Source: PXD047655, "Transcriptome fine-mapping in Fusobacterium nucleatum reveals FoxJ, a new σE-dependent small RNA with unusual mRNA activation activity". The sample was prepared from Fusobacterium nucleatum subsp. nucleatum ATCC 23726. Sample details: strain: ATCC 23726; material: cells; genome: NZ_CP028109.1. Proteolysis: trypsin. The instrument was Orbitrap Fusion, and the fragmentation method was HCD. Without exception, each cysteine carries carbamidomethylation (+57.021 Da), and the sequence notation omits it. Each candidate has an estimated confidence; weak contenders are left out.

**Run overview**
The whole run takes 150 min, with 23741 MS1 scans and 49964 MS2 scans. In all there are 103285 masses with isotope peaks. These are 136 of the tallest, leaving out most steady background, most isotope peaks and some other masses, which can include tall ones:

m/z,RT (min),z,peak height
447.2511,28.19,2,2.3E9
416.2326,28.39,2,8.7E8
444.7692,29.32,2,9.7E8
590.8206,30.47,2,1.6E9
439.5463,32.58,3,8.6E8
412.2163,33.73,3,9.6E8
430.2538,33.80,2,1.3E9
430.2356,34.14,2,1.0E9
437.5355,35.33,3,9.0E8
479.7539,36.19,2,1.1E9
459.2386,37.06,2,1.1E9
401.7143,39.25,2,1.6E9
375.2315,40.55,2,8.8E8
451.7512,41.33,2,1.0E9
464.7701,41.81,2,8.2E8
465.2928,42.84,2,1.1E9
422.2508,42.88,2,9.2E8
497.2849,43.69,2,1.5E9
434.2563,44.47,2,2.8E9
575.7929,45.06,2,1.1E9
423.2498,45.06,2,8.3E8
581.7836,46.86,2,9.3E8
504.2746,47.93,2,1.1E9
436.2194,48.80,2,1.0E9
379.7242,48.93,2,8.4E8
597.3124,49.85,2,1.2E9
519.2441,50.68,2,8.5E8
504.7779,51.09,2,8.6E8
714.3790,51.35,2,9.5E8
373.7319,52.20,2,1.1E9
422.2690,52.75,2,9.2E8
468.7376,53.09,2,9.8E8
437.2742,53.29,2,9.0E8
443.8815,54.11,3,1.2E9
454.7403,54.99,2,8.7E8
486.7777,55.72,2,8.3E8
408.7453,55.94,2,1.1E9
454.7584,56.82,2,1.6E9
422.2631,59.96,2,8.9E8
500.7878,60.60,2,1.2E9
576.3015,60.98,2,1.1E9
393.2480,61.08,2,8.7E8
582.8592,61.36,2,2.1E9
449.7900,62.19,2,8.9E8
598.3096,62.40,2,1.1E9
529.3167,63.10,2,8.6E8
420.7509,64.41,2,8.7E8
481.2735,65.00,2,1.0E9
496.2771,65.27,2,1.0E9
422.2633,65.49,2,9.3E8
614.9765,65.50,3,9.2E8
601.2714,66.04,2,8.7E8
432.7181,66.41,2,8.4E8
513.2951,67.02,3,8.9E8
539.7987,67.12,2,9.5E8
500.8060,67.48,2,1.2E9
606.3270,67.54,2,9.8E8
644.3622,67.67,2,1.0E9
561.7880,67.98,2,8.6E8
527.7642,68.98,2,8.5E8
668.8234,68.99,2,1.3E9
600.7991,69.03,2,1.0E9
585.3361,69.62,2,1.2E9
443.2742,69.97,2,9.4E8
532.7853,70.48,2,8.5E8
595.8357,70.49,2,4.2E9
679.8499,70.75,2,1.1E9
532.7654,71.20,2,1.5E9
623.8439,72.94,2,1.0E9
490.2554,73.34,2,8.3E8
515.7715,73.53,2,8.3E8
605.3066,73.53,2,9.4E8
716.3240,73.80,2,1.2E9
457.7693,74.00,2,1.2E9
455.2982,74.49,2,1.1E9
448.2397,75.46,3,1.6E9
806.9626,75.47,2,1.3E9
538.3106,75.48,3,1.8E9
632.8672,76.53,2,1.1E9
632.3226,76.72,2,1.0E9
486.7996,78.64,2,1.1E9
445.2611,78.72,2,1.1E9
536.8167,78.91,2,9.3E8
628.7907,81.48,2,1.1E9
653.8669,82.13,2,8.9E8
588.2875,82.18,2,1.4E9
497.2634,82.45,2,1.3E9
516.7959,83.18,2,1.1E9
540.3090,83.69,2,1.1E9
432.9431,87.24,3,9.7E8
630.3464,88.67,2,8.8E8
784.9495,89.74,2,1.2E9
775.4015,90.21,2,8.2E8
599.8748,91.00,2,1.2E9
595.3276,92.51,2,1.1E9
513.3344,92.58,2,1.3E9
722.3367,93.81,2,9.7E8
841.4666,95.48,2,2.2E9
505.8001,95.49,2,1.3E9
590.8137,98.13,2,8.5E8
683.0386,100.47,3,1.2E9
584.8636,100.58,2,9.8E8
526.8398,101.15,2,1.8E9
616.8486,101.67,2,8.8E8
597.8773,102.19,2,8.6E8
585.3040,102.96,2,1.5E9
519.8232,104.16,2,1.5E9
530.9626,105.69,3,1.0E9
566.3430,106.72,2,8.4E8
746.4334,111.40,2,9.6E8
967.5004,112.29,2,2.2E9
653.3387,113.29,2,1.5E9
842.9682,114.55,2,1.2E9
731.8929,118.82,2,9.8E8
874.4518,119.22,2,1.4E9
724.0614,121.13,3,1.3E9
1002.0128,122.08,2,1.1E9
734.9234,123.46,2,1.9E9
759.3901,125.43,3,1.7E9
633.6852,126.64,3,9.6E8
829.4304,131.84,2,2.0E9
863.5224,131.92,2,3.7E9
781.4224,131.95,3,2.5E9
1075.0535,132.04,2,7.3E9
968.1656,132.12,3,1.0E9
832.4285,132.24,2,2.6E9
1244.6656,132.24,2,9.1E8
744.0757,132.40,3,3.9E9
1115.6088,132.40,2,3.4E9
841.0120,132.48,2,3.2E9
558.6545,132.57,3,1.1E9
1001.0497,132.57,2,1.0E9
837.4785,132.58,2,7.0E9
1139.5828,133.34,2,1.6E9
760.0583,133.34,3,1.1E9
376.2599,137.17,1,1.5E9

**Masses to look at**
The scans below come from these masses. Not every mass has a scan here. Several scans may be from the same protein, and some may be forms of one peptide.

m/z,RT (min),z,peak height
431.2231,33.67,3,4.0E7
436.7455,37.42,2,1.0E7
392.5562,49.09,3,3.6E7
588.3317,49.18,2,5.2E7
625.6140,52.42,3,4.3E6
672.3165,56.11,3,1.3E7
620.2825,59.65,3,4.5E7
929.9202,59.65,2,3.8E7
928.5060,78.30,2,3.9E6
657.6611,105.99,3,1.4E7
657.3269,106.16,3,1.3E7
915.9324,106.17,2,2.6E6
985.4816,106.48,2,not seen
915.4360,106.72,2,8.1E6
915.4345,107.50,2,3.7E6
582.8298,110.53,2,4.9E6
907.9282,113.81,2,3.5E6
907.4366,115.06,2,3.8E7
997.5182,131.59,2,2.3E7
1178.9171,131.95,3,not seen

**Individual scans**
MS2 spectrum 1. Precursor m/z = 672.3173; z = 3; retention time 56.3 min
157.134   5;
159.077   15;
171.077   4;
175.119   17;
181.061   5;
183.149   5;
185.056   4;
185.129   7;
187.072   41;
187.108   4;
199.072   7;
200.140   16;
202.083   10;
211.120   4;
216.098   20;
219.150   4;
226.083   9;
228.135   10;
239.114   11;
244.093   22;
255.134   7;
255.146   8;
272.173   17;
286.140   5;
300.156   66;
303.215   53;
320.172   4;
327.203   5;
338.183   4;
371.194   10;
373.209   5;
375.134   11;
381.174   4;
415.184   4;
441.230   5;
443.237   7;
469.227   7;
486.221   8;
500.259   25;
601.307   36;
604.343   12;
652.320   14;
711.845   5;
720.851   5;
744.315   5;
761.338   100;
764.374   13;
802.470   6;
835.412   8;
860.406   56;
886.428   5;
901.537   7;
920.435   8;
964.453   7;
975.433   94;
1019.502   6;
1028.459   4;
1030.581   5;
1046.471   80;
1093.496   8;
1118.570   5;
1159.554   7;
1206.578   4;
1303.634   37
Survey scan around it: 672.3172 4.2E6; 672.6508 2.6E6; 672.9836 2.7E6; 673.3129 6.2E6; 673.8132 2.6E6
Proposed sequence: NEMVTHPLEEACSVDKR, probability 0.99
From: ATP-dependent 6-phosphofructokinase (pfkA, Q8RG98)
Assignments:
y1	175.119
a2	216.098
b2-H2O	226.083
b2	244.093
y2	303.215
internal VTH-H2O	320.172
internal VTH	338.183
b3	375.134
internal MVTH	469.227
y5	604.343
y11^2	652.320
y12-H2O^2	711.845
y12^2	720.851
y6	764.374
y7	835.412
y15^2	886.428
y8	964.453
y9	1093.496
y10	1206.578
y11	1303.634
Likely co-fragmented peptide: DALADVCTGGNPR (2+), giving b2 187.072, y2 272.173, b3 300.156, b4 371.194, y4 443.237, b5 486.221, y5 500.259, y6 601.307, y7 761.338, y8 860.406, y9 975.433, y10 1046.471, y11 1159.554

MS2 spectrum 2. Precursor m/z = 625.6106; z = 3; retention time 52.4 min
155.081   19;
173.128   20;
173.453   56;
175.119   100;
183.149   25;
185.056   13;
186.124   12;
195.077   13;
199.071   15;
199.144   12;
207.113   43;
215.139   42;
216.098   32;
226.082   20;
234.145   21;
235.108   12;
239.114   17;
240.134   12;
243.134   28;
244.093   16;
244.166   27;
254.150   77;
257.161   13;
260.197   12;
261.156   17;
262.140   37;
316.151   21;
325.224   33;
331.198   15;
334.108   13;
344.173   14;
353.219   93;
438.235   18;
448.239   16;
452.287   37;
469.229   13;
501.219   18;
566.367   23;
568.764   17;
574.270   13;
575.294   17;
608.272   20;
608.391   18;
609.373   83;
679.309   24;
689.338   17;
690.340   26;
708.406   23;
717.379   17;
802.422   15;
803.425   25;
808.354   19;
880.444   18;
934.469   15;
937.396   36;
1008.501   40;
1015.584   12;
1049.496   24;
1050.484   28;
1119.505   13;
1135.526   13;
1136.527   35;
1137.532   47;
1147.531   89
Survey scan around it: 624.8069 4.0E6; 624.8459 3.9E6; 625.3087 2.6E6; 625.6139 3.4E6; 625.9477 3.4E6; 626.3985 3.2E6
Proposed sequence: NEM[Oxidation]VTHPLEEACSVDK, probability 0.90
From: ATP-dependent 6-phosphofructokinase (pfkA, Q8RG98)
Assignments:
a2	216.098
b2-H2O	226.082
b2	244.093
y2	262.140
y4	448.239
internal PLEE	469.229
y10^2	574.270
y5	608.272
y6	679.309
y7	808.354
y8	937.396
y9	1050.484
y10	1147.531
Likely co-fragmented peptide: ISDMLNHAGYK (2+), giving b3 316.151, y4 438.235, y5 575.294, y6 689.338, y7 802.422, y10 1135.526

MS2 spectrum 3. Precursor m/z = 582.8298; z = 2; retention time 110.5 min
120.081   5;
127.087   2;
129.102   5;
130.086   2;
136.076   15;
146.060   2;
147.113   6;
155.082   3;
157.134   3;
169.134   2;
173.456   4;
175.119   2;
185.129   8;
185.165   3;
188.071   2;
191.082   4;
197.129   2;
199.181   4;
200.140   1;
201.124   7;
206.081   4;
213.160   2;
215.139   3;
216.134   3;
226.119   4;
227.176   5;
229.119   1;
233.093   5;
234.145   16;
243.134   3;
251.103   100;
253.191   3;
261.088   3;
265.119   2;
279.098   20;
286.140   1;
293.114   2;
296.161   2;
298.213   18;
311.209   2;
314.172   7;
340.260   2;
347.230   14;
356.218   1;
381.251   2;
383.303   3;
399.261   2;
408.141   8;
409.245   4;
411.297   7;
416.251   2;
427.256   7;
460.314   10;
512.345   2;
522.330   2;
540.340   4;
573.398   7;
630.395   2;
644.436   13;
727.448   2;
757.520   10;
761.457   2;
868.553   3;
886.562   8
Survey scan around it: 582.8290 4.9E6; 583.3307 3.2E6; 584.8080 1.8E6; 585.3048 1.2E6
Proposed sequence: DYELALLLSK, probability 0.99
From: ATP-dependent 6-phosphofructokinase (pfkA, Q8RG98)
Assignments:
y1-H2O	129.102
y1-NH3	130.086
imm(Y)	136.076
y1	147.113
internal LA-CO	157.134
internal LA	185.129
internal LL-CO	199.181
internal LS	201.124
internal EL-CO	215.139
y2-H2O	216.134
internal LL	227.176
y2	234.145
internal EL	243.134
a2	251.103
b2-H2O	261.088
internal YE-CO	265.119
b2	279.098
internal YE	293.114
internal ELA-H2O	296.161
internal LAL	298.213
internal ELA	314.172
internal LLL	340.260
y3	347.230
b3	408.141
internal LALL	411.297
internal ELAL	427.256
y4	460.314
y5	573.398
y6	644.436
y7	757.520
y8-H2O	868.553
y8	886.562

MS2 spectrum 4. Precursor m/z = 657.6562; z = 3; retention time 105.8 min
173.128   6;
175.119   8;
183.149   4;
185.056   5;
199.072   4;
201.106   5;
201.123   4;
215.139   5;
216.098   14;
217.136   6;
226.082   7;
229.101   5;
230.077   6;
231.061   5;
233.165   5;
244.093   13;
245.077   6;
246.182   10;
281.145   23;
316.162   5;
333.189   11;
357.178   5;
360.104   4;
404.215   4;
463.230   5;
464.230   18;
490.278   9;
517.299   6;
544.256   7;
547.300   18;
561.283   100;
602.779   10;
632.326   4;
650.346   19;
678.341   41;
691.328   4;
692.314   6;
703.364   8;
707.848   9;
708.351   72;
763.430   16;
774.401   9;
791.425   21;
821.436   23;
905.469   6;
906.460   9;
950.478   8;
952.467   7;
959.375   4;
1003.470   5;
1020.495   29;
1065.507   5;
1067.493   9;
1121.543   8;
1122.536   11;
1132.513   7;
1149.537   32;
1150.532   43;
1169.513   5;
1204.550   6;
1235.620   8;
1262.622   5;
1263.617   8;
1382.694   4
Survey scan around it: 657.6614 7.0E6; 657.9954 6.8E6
Proposed sequence: RGYLGMLNDEIFPMTGR at M+1, probability 0.90
From: ATP-dependent 6-phosphofructokinase (pfkA, Q8RG98)
Assignments:
y1	175.119
internal PM-CO	201.106
internal PM	229.101
internal ND	230.077
internal DE	245.077
y5^2	281.145
y3-NH3	316.162
y3	333.189
y4	464.230
b4	490.278
y5-NH3	544.256
b5	547.300
y5	561.283
a6	650.346
b6	678.341
y6-NH3	691.328
y6	708.351
a7	763.430
b7-NH3	774.401
b7	791.425
y7	821.436
b8	905.469
y8	950.478
b9-NH3	1003.470
b9	1020.495
y9	1065.507
a10	1121.543
b10-NH3	1132.513
b10	1149.537
b10 M+1	1150.532
b11	1262.622
b11 M+1	1263.617

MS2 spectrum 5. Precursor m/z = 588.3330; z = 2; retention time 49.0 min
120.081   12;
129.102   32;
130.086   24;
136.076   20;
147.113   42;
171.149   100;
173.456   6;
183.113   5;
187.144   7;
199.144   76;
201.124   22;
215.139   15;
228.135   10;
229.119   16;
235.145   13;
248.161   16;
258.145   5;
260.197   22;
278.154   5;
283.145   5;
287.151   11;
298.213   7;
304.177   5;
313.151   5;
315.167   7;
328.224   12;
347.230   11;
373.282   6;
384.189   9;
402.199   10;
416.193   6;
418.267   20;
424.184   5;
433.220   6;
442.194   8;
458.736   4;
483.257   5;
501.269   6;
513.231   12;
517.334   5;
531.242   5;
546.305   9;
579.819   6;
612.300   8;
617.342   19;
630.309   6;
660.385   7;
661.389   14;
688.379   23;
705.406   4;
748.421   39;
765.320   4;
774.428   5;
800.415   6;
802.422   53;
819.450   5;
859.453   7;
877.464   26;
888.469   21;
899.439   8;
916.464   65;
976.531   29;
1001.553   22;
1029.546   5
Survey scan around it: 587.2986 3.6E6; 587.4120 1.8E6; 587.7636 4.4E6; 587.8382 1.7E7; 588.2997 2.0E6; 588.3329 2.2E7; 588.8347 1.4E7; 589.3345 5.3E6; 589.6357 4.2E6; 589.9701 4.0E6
Proposed sequence: FREIAANNLK, probability 0.99
From: ATP-dependent 6-phosphofructokinase (pfkA, Q8RG98)
Assignments:
imm(F)	120.081
y1-H2O	129.102
y1-NH3	130.086
y1	147.113
y2	260.197
b2-NH3	287.151
b2	304.177
b3-NH3	416.193
b3	433.220
b8^2	458.736
b4	546.305
precursor-NH3^2	579.819
b5	617.342
a6	660.385
b6	688.379
a7	774.428
b7	802.422
a8	888.469
b8-NH3	899.439
b8	916.464
a9	1001.553
b9	1029.546
Likely co-fragmented peptide: VVVESGSVAVTK (2+), giving b2 199.144, y2 248.161, b3 298.213, y3 347.230, y4 418.267, y5 517.334, y7 661.389, y8 748.421, y9 877.464, y10 976.531

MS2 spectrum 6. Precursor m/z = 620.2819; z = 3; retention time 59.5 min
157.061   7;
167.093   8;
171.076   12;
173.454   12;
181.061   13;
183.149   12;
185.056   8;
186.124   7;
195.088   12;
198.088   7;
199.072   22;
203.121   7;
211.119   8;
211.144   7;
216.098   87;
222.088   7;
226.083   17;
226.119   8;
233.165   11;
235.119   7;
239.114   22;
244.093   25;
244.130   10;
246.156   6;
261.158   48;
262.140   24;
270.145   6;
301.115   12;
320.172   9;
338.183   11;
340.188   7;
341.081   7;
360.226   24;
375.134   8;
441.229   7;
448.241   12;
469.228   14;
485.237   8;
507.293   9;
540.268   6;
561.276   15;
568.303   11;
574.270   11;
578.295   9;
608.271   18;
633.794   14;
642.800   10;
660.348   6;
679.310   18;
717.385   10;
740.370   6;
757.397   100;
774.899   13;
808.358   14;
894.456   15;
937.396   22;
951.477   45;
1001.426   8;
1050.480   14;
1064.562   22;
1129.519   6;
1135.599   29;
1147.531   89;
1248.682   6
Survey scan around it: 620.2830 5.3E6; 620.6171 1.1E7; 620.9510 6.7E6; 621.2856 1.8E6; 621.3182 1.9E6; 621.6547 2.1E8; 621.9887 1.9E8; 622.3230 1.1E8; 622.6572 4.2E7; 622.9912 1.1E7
Compared with scan 2, this peptide measures about 15.99 Da lighter. Shared peaks include scan 2's y4, y5, y6, y7, y8, y9, y10 and y10^2.
Proposed sequence: NEMVTHPLEEACSVDK, probability 0.99
From: ATP-dependent 6-phosphofructokinase (pfkA, Q8RG98)
Assignments:
a2	216.098
b2-H2O	226.083
b2	244.093
y2-H2O	244.130
y2	262.140
internal VTH-H2O	320.172
internal VTH	338.183
internal PLE	340.188
b3	375.134
y4	448.241
internal PLEE	469.228
internal PLEEA	540.268
y10^2	574.270
y5	608.271
y11-H2O^2	633.794
y11^2	642.800
y6	679.310
y7	808.358
y8	937.396
y9	1050.480
y10-H2O	1129.519
y10	1147.531

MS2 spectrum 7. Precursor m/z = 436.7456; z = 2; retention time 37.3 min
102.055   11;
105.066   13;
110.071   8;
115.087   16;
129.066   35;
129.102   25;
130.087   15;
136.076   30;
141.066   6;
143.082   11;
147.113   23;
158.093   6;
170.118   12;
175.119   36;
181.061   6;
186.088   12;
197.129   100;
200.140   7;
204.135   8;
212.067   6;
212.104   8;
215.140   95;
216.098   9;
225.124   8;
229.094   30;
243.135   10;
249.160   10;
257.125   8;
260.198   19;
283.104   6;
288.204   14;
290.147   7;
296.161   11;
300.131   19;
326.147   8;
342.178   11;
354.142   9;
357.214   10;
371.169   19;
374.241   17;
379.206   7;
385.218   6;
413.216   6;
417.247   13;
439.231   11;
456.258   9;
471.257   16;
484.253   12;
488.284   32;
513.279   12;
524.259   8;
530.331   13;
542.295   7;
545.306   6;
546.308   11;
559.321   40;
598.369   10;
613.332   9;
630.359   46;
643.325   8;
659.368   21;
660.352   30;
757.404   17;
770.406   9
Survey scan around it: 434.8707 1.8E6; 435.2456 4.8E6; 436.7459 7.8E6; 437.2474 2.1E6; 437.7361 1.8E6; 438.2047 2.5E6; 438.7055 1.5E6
Relative to scan 5, the neutral mass is about 303.17 Da lighter. The peaks in common include scan 5's y1 and y2. Moved by the same mass: that scan's b4 to 243.135 (b2 here).
Proposed sequence: EIAANNLK, probability 0.99
From: ATP-dependent 6-phosphofructokinase (pfkA, Q8RG98)
Assignments:
a1	102.055
y1-H2O	129.102
y1-NH3	130.087
y1	147.113
a2	215.140
b2-H2O	225.124
b2	243.135
internal AAN	257.125
y2	260.198
b3-H2O	296.161
internal ANN	300.131
internal NNL	342.178
y3-NH3	357.214
internal AANN	371.169
y3	374.241
internal ANNL	413.216
y4-NH3	471.257
y4	488.284
y5-NH3	542.295
y5	559.321
y6-NH3	613.332
y6	630.359

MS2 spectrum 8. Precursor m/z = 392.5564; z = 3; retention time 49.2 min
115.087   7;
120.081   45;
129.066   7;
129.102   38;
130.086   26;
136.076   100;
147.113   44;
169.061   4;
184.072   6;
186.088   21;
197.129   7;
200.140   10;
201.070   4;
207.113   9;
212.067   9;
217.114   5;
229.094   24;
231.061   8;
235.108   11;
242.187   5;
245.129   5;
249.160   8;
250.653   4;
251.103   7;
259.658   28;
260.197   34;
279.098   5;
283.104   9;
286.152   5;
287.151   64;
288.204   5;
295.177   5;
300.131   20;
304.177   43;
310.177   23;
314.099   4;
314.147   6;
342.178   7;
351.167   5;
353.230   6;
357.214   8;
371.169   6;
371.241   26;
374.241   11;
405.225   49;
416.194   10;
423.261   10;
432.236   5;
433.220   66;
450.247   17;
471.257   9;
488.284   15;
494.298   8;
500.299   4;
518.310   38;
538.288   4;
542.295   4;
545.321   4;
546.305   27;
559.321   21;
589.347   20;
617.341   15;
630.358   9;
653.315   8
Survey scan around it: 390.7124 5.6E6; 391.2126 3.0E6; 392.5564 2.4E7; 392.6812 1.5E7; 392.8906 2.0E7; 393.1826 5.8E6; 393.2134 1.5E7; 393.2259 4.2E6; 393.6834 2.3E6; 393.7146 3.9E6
The same neutral mass as scan 5, in a different charge state and at about the same time. Recurring here: that scan's b2, b3, b4, b5, y1 and y2.
Proposed sequence: FREIAANNLK, probability 0.99
From: ATP-dependent 6-phosphofructokinase (pfkA, Q8RG98)
Assignments:
imm(F)	120.081
y1-H2O	129.102
y1-NH3	130.086
y1	147.113
internal AN	186.088
b3^2	217.114
internal NN	229.094
y2-H2O	242.187
y2	260.197
internal RE	286.152
b2-NH3	287.151
internal ANN	300.131
b2	304.177
internal NNL	342.178
y3-NH3	357.214
internal AANN	371.169
y3	374.241
a3	405.225
b3-NH3	416.194
b3	433.220
y4-NH3	471.257
y4	488.284
a4	518.310
y5-NH3	542.295
b4	546.305
y5	559.321
a5	589.347
b5	617.341
y6	630.358

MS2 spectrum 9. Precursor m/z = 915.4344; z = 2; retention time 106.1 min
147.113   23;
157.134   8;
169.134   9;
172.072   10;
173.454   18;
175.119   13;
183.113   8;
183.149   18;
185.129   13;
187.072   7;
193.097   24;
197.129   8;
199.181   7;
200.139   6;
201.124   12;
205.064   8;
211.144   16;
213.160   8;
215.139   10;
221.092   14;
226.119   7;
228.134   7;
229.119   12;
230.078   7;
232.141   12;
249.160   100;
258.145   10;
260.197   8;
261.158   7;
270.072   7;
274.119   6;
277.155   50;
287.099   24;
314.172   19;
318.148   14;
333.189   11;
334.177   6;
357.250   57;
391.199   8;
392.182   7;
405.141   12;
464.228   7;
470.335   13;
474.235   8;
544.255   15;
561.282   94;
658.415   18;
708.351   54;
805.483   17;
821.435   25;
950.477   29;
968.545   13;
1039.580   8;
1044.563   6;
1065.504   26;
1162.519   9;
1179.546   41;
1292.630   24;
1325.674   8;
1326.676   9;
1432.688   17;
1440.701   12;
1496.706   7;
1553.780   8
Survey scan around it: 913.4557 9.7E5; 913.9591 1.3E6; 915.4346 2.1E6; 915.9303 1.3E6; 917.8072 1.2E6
Proposed sequence: GYLGM[Oxidation]LNDEIFPMTGR, probability 0.99
From: ATP-dependent 6-phosphofructokinase (pfkA, Q8RG98)
Assignments:
y1	175.119
a2	193.097
b2	221.092
y2	232.141
internal LGM[Oxidation]	318.148
y3	333.189
b3	334.177
b4	391.199
y4	464.228
b5-CH4SO	474.235
y5-NH3	544.255
y5	561.282
y6	708.351
y7	821.435
y8	950.477
y9	1065.504
y10-NH3	1162.519
y10	1179.546
y11	1292.630
y13-CH4SO	1432.688
Likely co-fragmented peptide: IYLDGDNAYFSTLPIK (2+), giving y1 147.113, y2 260.197, b2 277.155, y3 357.250, y4 470.335, y6 658.415, y7 805.483, y8 968.545, y9 1039.580, y12 1325.674, y13 1440.701, y14 1553.780

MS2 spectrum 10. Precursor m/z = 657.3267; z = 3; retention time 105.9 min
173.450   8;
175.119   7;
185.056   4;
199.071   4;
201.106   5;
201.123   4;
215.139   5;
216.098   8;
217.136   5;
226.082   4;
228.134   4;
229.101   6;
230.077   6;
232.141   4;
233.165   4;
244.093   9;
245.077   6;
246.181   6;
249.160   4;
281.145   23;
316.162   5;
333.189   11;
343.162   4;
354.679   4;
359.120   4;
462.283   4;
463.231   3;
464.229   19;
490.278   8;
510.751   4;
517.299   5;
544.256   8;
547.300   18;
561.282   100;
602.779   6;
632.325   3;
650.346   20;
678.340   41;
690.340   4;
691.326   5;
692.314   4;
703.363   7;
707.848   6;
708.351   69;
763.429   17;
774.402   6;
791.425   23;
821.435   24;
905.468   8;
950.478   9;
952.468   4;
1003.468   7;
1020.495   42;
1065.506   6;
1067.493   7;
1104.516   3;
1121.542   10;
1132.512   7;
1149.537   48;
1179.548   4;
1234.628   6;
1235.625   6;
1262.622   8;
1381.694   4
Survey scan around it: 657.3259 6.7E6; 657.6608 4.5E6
Relative to scan 9, this peptide measures about 140.10 Da heavier. Recurring here: that scan's y3, y4, y5, y6, y7, y8, y9 and y10.
Proposed sequence: RGYLGMLNDEIFPMTGR, probability 0.99
From: ATP-dependent 6-phosphofructokinase (pfkA, Q8RG98)
Assignments:
y1	175.119
internal PM-CO	201.106
internal LN	228.134
internal PM	229.101
internal ND	230.077
y2	232.141
internal DE	245.077
y5^2	281.145
y3-NH3	316.162
y3	333.189
internal LND	343.162
y6^2	354.679
internal NDE	359.120
a4	462.283
y4	464.229
b4	490.278
b9^2	510.751
y5-NH3	544.256
b5	547.300
y5	561.282
a6	650.346
b6	678.340
y6-H2O	690.340
y6-NH3	691.326
y6	708.351
a7	763.429
b7-NH3	774.402
b7	791.425
y7	821.435
b8	905.468
y8	950.478
b9-NH3	1003.468
b9	1020.495
y9	1065.506
a10	1121.542
b10-NH3	1132.512
b10	1149.537
y10	1179.548
a11	1234.628
a11 M+1	1235.625
b11	1262.622

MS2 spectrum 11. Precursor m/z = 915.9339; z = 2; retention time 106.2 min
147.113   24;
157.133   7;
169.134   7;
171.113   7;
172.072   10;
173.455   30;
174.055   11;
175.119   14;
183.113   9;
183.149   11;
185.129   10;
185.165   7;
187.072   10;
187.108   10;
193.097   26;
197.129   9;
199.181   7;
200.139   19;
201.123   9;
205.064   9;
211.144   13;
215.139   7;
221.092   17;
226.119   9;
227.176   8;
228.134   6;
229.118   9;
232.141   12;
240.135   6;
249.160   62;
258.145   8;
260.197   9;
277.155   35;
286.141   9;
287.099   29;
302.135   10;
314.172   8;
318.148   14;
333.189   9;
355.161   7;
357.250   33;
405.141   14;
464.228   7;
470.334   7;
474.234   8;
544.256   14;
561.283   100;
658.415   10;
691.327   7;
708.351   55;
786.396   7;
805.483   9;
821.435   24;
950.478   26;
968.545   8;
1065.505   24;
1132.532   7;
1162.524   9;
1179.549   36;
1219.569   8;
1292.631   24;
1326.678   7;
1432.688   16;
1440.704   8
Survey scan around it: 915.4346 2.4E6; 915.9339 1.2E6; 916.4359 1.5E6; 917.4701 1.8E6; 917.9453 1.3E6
Proposed sequence: GYLGM[Oxidation]LNDEIFPMTGR at M+1, probability 0.99
From: ATP-dependent 6-phosphofructokinase (pfkA, Q8RG98)
Assignments:
internal LG	171.113
y1	175.119
a2	193.097
internal LN-CO	200.139
internal GM[Oxidation]	205.064
b2	221.092
internal LN	228.134
y2	232.141
internal YL-CO	249.160
internal YL	277.155
internal LGM[Oxidation]	318.148
y3	333.189
y4	464.228
b5-CH4SO	474.234
y5-NH3	544.256
y5	561.283
y6-NH3	691.327
y6	708.351
y7	821.435
y8	950.478
y9	1065.505
y10-NH3	1162.524
y10	1179.549
y11	1292.631
y13-CH4SO	1432.688

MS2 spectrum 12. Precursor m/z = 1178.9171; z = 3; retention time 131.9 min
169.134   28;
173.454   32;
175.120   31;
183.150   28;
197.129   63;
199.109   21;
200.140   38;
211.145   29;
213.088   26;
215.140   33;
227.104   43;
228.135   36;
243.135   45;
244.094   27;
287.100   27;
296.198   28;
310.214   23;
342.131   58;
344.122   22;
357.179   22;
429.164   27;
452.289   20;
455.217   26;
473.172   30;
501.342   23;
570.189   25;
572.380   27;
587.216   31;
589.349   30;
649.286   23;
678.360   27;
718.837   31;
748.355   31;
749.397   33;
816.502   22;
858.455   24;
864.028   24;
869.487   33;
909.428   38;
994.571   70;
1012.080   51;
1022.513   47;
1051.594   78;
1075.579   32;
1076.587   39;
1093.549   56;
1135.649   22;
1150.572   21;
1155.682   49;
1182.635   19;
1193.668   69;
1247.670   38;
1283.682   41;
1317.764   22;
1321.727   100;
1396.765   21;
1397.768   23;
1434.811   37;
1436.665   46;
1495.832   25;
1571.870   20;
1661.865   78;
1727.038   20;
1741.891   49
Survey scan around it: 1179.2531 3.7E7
Proposed sequence: AGDLALHACIAGGGDGIMIPEMDNPIEMLALQLK, probability 0.90
From: ATP-dependent 6-phosphofructokinase (pfkA, Q8RG98)
Assignments:
b3	244.094
internal GGGD	287.100
b4	357.179
b9^2	455.217
internal PEMD	473.172
y4	501.342
y5	572.380
internal PEMDN	587.216
b7	678.360
b16^2	718.837
b8	749.397
y7	816.502
b9	909.428
b10	1022.513
b11	1093.549
b12	1150.572
y10	1155.682
b16	1436.665
y15	1741.891
Likely co-fragmented peptide: DLYGAEVIVITMGPPQAEAILR (2+), giving y1 175.120, b6 649.286, b7 748.355, y9 994.571, y10 1051.594, y11 1182.635, y12 1283.682, y13 1396.765, y14 1495.832

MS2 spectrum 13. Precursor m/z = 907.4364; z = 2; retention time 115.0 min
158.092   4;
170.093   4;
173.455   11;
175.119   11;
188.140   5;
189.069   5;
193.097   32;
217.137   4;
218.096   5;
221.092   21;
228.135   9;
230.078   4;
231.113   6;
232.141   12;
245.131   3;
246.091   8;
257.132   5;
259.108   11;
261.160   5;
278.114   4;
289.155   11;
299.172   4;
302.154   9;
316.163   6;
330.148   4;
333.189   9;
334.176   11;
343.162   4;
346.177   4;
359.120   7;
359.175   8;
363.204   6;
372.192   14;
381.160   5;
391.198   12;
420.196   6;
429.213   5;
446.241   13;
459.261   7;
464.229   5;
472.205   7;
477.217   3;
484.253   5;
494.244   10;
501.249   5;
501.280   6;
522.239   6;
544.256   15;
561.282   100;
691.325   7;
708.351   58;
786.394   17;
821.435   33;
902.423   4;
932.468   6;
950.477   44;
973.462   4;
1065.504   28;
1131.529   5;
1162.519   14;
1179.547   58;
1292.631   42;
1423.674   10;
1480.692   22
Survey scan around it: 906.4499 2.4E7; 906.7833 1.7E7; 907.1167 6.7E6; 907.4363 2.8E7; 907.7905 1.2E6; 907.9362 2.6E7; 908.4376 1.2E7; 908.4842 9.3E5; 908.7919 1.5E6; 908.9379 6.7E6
Compared with scan 9, this peptide measures about 16.00 Da lighter. The peaks in common include scan 9's y4, y5, y6, y7, y8, y9, y10 and y11.
Proposed sequence: GYLGMLNDEIFPMTGR, probability 0.99
From: ATP-dependent 6-phosphofructokinase (pfkA, Q8RG98)
Assignments:
y1-NH3	158.092
y1	175.119
internal GM	189.069
a2	193.097
internal ML-CO	217.137
b2	221.092
internal LN	228.135
internal ND	230.078
y2	232.141
internal ML	245.131
internal IF	261.160
internal LGM	302.154
b3-H2O	316.163
internal PMT	330.148
y3	333.189
b3	334.176
internal LND	343.162
internal NDE	359.120
internal MLN	359.175
a4	363.204
b4	391.198
y4	464.229
internal LNDE	472.205
internal FPMT	477.217
a5	494.244
b5	522.239
y5-NH3	544.256
y5	561.282
y6-NH3	691.325
y6	708.351
y7	821.435
y8-H2O	932.468
y8	950.477
y9	1065.504
y10-NH3	1162.519
y10	1179.547
y11	1292.631
y12	1423.674
y13	1480.692

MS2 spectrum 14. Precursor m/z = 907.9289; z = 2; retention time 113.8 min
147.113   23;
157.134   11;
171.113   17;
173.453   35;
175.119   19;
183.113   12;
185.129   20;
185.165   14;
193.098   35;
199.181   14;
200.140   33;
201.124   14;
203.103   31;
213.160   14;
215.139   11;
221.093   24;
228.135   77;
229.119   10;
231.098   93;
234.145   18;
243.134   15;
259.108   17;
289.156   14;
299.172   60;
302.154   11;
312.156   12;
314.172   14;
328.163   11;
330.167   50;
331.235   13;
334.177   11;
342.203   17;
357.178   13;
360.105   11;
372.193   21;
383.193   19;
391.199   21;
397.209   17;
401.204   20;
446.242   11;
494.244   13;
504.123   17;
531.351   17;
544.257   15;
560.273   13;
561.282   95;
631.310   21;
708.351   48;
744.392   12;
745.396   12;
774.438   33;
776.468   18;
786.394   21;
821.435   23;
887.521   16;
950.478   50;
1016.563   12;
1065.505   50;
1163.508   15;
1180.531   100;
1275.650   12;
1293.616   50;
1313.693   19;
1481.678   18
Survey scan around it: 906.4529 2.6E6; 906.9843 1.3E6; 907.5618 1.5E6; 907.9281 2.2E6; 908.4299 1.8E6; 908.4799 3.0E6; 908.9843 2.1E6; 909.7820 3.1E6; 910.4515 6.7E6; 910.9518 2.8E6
Relative to scan 13, this peptide measures about 0.98 Da heavier. The peaks in common include that scan's b3, b4, y1, y5, y6, y7, y8 and y9. Moved by the same mass: that scan's y10 to 1180.531, y11 to 1293.616, y13 to 1481.678.
Proposed sequence: GYLGMLN[Deamidated]DEIFPMTGR, probability 0.99
From: ATP-dependent 6-phosphofructokinase (pfkA, Q8RG98)
Assignments:
y1	175.119
a2	193.098
b2	221.093
internal LGM	302.154
b3	334.177
internal N[Deamidated]DE	360.105
b4	391.199
y5-NH3	544.257
y5	561.282
y6	708.351
y7	821.435
y8	950.478
y9	1065.505
y10-NH3	1163.508
y10	1180.531
y11	1293.616
y13	1481.678

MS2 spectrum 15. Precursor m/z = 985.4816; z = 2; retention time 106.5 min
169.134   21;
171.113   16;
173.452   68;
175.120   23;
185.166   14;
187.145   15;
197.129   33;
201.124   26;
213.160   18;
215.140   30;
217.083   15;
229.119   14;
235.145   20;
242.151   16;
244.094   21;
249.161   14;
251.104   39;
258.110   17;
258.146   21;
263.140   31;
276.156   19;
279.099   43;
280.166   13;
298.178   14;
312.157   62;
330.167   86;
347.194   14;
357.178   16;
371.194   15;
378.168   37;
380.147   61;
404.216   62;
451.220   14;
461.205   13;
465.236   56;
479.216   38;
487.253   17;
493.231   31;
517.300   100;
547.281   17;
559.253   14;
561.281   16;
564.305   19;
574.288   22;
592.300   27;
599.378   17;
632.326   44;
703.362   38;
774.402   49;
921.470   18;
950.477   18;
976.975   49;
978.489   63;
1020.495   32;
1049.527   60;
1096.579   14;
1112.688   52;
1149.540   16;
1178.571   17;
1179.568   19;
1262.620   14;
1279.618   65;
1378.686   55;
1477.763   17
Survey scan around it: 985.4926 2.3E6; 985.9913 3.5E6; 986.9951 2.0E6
The same neutral mass as scan 10, in a different charge state. The peaks in common include that scan's b9, b10, b11, y1, y5 and y8.
Proposed sequence: RGYLGMLNDEIFPMTGR, probability 0.90
From: ATP-dependent 6-phosphofructokinase (pfkA, Q8RG98)
Assignments:
y1	175.120
y5	561.281
b7-NH3	774.402
y8	950.477
precursor-NH3^2	976.975
b9	1020.495
b10	1149.540
b11	1262.620

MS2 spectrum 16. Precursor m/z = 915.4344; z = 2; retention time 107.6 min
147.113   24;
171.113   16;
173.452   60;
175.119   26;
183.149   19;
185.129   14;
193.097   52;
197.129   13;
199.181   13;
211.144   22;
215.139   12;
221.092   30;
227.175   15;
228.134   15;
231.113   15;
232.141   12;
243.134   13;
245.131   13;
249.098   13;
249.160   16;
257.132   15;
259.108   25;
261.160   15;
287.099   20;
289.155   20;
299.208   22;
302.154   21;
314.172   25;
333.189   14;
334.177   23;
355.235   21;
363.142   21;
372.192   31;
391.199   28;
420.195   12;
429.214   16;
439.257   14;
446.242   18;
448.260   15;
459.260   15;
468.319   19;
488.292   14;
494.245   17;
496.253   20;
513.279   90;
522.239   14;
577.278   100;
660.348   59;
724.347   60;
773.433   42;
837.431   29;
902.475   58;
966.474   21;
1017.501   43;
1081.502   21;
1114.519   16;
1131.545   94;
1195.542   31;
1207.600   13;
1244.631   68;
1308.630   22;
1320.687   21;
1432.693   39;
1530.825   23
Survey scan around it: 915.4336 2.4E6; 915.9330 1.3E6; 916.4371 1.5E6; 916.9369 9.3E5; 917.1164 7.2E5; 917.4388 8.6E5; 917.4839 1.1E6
Same precursor as scan 9, but 2 min later. A modification may sit on another residue here, which would move the fragments between the two sites. The peaks in common include that scan's b2, b3, b4, y1, y2 and y3.
Proposed sequence: GYLGMLNDEIFPM[Oxidation]TGR, probability 0.99
From: ATP-dependent 6-phosphofructokinase (pfkA, Q8RG98)
Assignments:
y1	175.119
a2	193.097
b2	221.092
y2	232.141
internal LGM	302.154
y3	333.189
b3	334.177
b4	391.199
a5	494.245
y5-CH4SO	513.279
b5	522.239
y5	577.278
y6-CH4SO	660.348
y6	724.347
y7-CH4SO	773.433
y7	837.431
y8-CH4SO	902.475
y8	966.474
y9-CH4SO	1017.501
y9	1081.502
y10-CH4SO	1131.545
y10	1195.542
y11-CH4SO	1244.631
y11	1308.630
y13-CH4SO	1432.693

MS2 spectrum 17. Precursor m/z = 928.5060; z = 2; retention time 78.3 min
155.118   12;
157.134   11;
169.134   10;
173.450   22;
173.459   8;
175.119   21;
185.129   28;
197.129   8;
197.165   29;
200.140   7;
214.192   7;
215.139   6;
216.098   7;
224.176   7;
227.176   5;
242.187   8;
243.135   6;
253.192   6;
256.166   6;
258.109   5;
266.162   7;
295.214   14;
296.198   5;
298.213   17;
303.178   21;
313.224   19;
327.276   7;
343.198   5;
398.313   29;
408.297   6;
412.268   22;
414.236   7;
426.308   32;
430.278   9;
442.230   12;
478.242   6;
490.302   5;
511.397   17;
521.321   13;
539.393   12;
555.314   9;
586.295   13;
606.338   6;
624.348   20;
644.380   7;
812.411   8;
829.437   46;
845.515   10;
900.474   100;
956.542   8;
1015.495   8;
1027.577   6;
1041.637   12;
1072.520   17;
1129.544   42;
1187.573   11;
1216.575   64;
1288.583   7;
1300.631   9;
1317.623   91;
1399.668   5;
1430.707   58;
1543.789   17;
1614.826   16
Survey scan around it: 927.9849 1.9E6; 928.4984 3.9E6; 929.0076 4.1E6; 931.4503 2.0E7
Proposed sequence: KLAILTSGGDAPGMNAAIR, probability 0.99
From: ATP-dependent 6-phosphofructokinase (pfkA, Q8RG98)
Assignments:
y1	175.119
internal LT-H2O	197.129
a2	214.192
internal LT	215.139
b2-H2O	224.176
internal IL	227.176
b2	242.187
b3-H2O	295.214
b3-NH3	296.198
internal LAI	298.213
b3	313.224
a4	398.313
b4-H2O	408.297
b4	426.308
y4	430.278
y9-NH3^2	442.230
a5	511.397
b5	539.393
y8-NH3	812.411
y8	829.437
y9	900.474
b10	956.542
y10	1015.495
b11	1027.577
y11	1072.520
y12	1129.544
y13	1216.575
y14	1317.623
y15	1430.707
y16	1543.789
y17	1614.826
Likely co-fragmented peptide: IAAEGLIFDEATPDHKK (2+), giving b2 185.129, b3 256.166, y3 412.268, b6 555.314, y5 624.348, y10 1187.573

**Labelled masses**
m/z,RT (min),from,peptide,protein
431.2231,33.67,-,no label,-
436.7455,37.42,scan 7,EIAANNLK,pfkA
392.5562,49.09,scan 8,FREIAANNLK,pfkA
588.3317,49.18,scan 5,FREIAANNLK,pfkA
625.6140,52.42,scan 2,NEM[Oxidation]VTHPLEEACSVDK,pfkA
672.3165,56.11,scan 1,NEMVTHPLEEACSVDKR,pfkA
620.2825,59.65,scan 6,NEMVTHPLEEACSVDK,pfkA
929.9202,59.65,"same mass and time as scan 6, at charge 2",NEMVTHPLEEACSVDK,pfkA
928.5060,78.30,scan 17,KLAILTSGGDAPGMNAAIR,pfkA
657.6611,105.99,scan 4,RGYLGMLNDEIFPMTGR at M+1,pfkA
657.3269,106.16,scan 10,RGYLGMLNDEIFPMTGR,pfkA
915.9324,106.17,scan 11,GYLGM[Oxidation]LNDEIFPMTGR at M+1,pfkA
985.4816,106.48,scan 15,RGYLGMLNDEIFPMTGR,pfkA
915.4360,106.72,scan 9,GYLGM[Oxidation]LNDEIFPMTGR,pfkA
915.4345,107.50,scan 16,GYLGMLNDEIFPM[Oxidation]TGR,pfkA
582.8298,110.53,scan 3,DYELALLLSK,pfkA
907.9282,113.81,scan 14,GYLGMLN[Deamidated]DEIFPMTGR,pfkA
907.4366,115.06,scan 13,GYLGMLNDEIFPMTGR,pfkA
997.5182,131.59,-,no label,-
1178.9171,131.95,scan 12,AGDLALHACIAGGGDGIMIPEMDNPIEMLALQLK,pfkA

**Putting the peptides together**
- Scans 1, 2, 3, 4, 5, 6, 7, 8, 9, 10, 11, 12, 13, 14, 15, 16 and 17: 9 peptides of ATP-dependent 6-phosphofructokinase (pfkA, Q8RG98). These scans cover residues 4-22, 40-56, 82-91, 175-208, 291-307 and 313-322 of its 322 residues.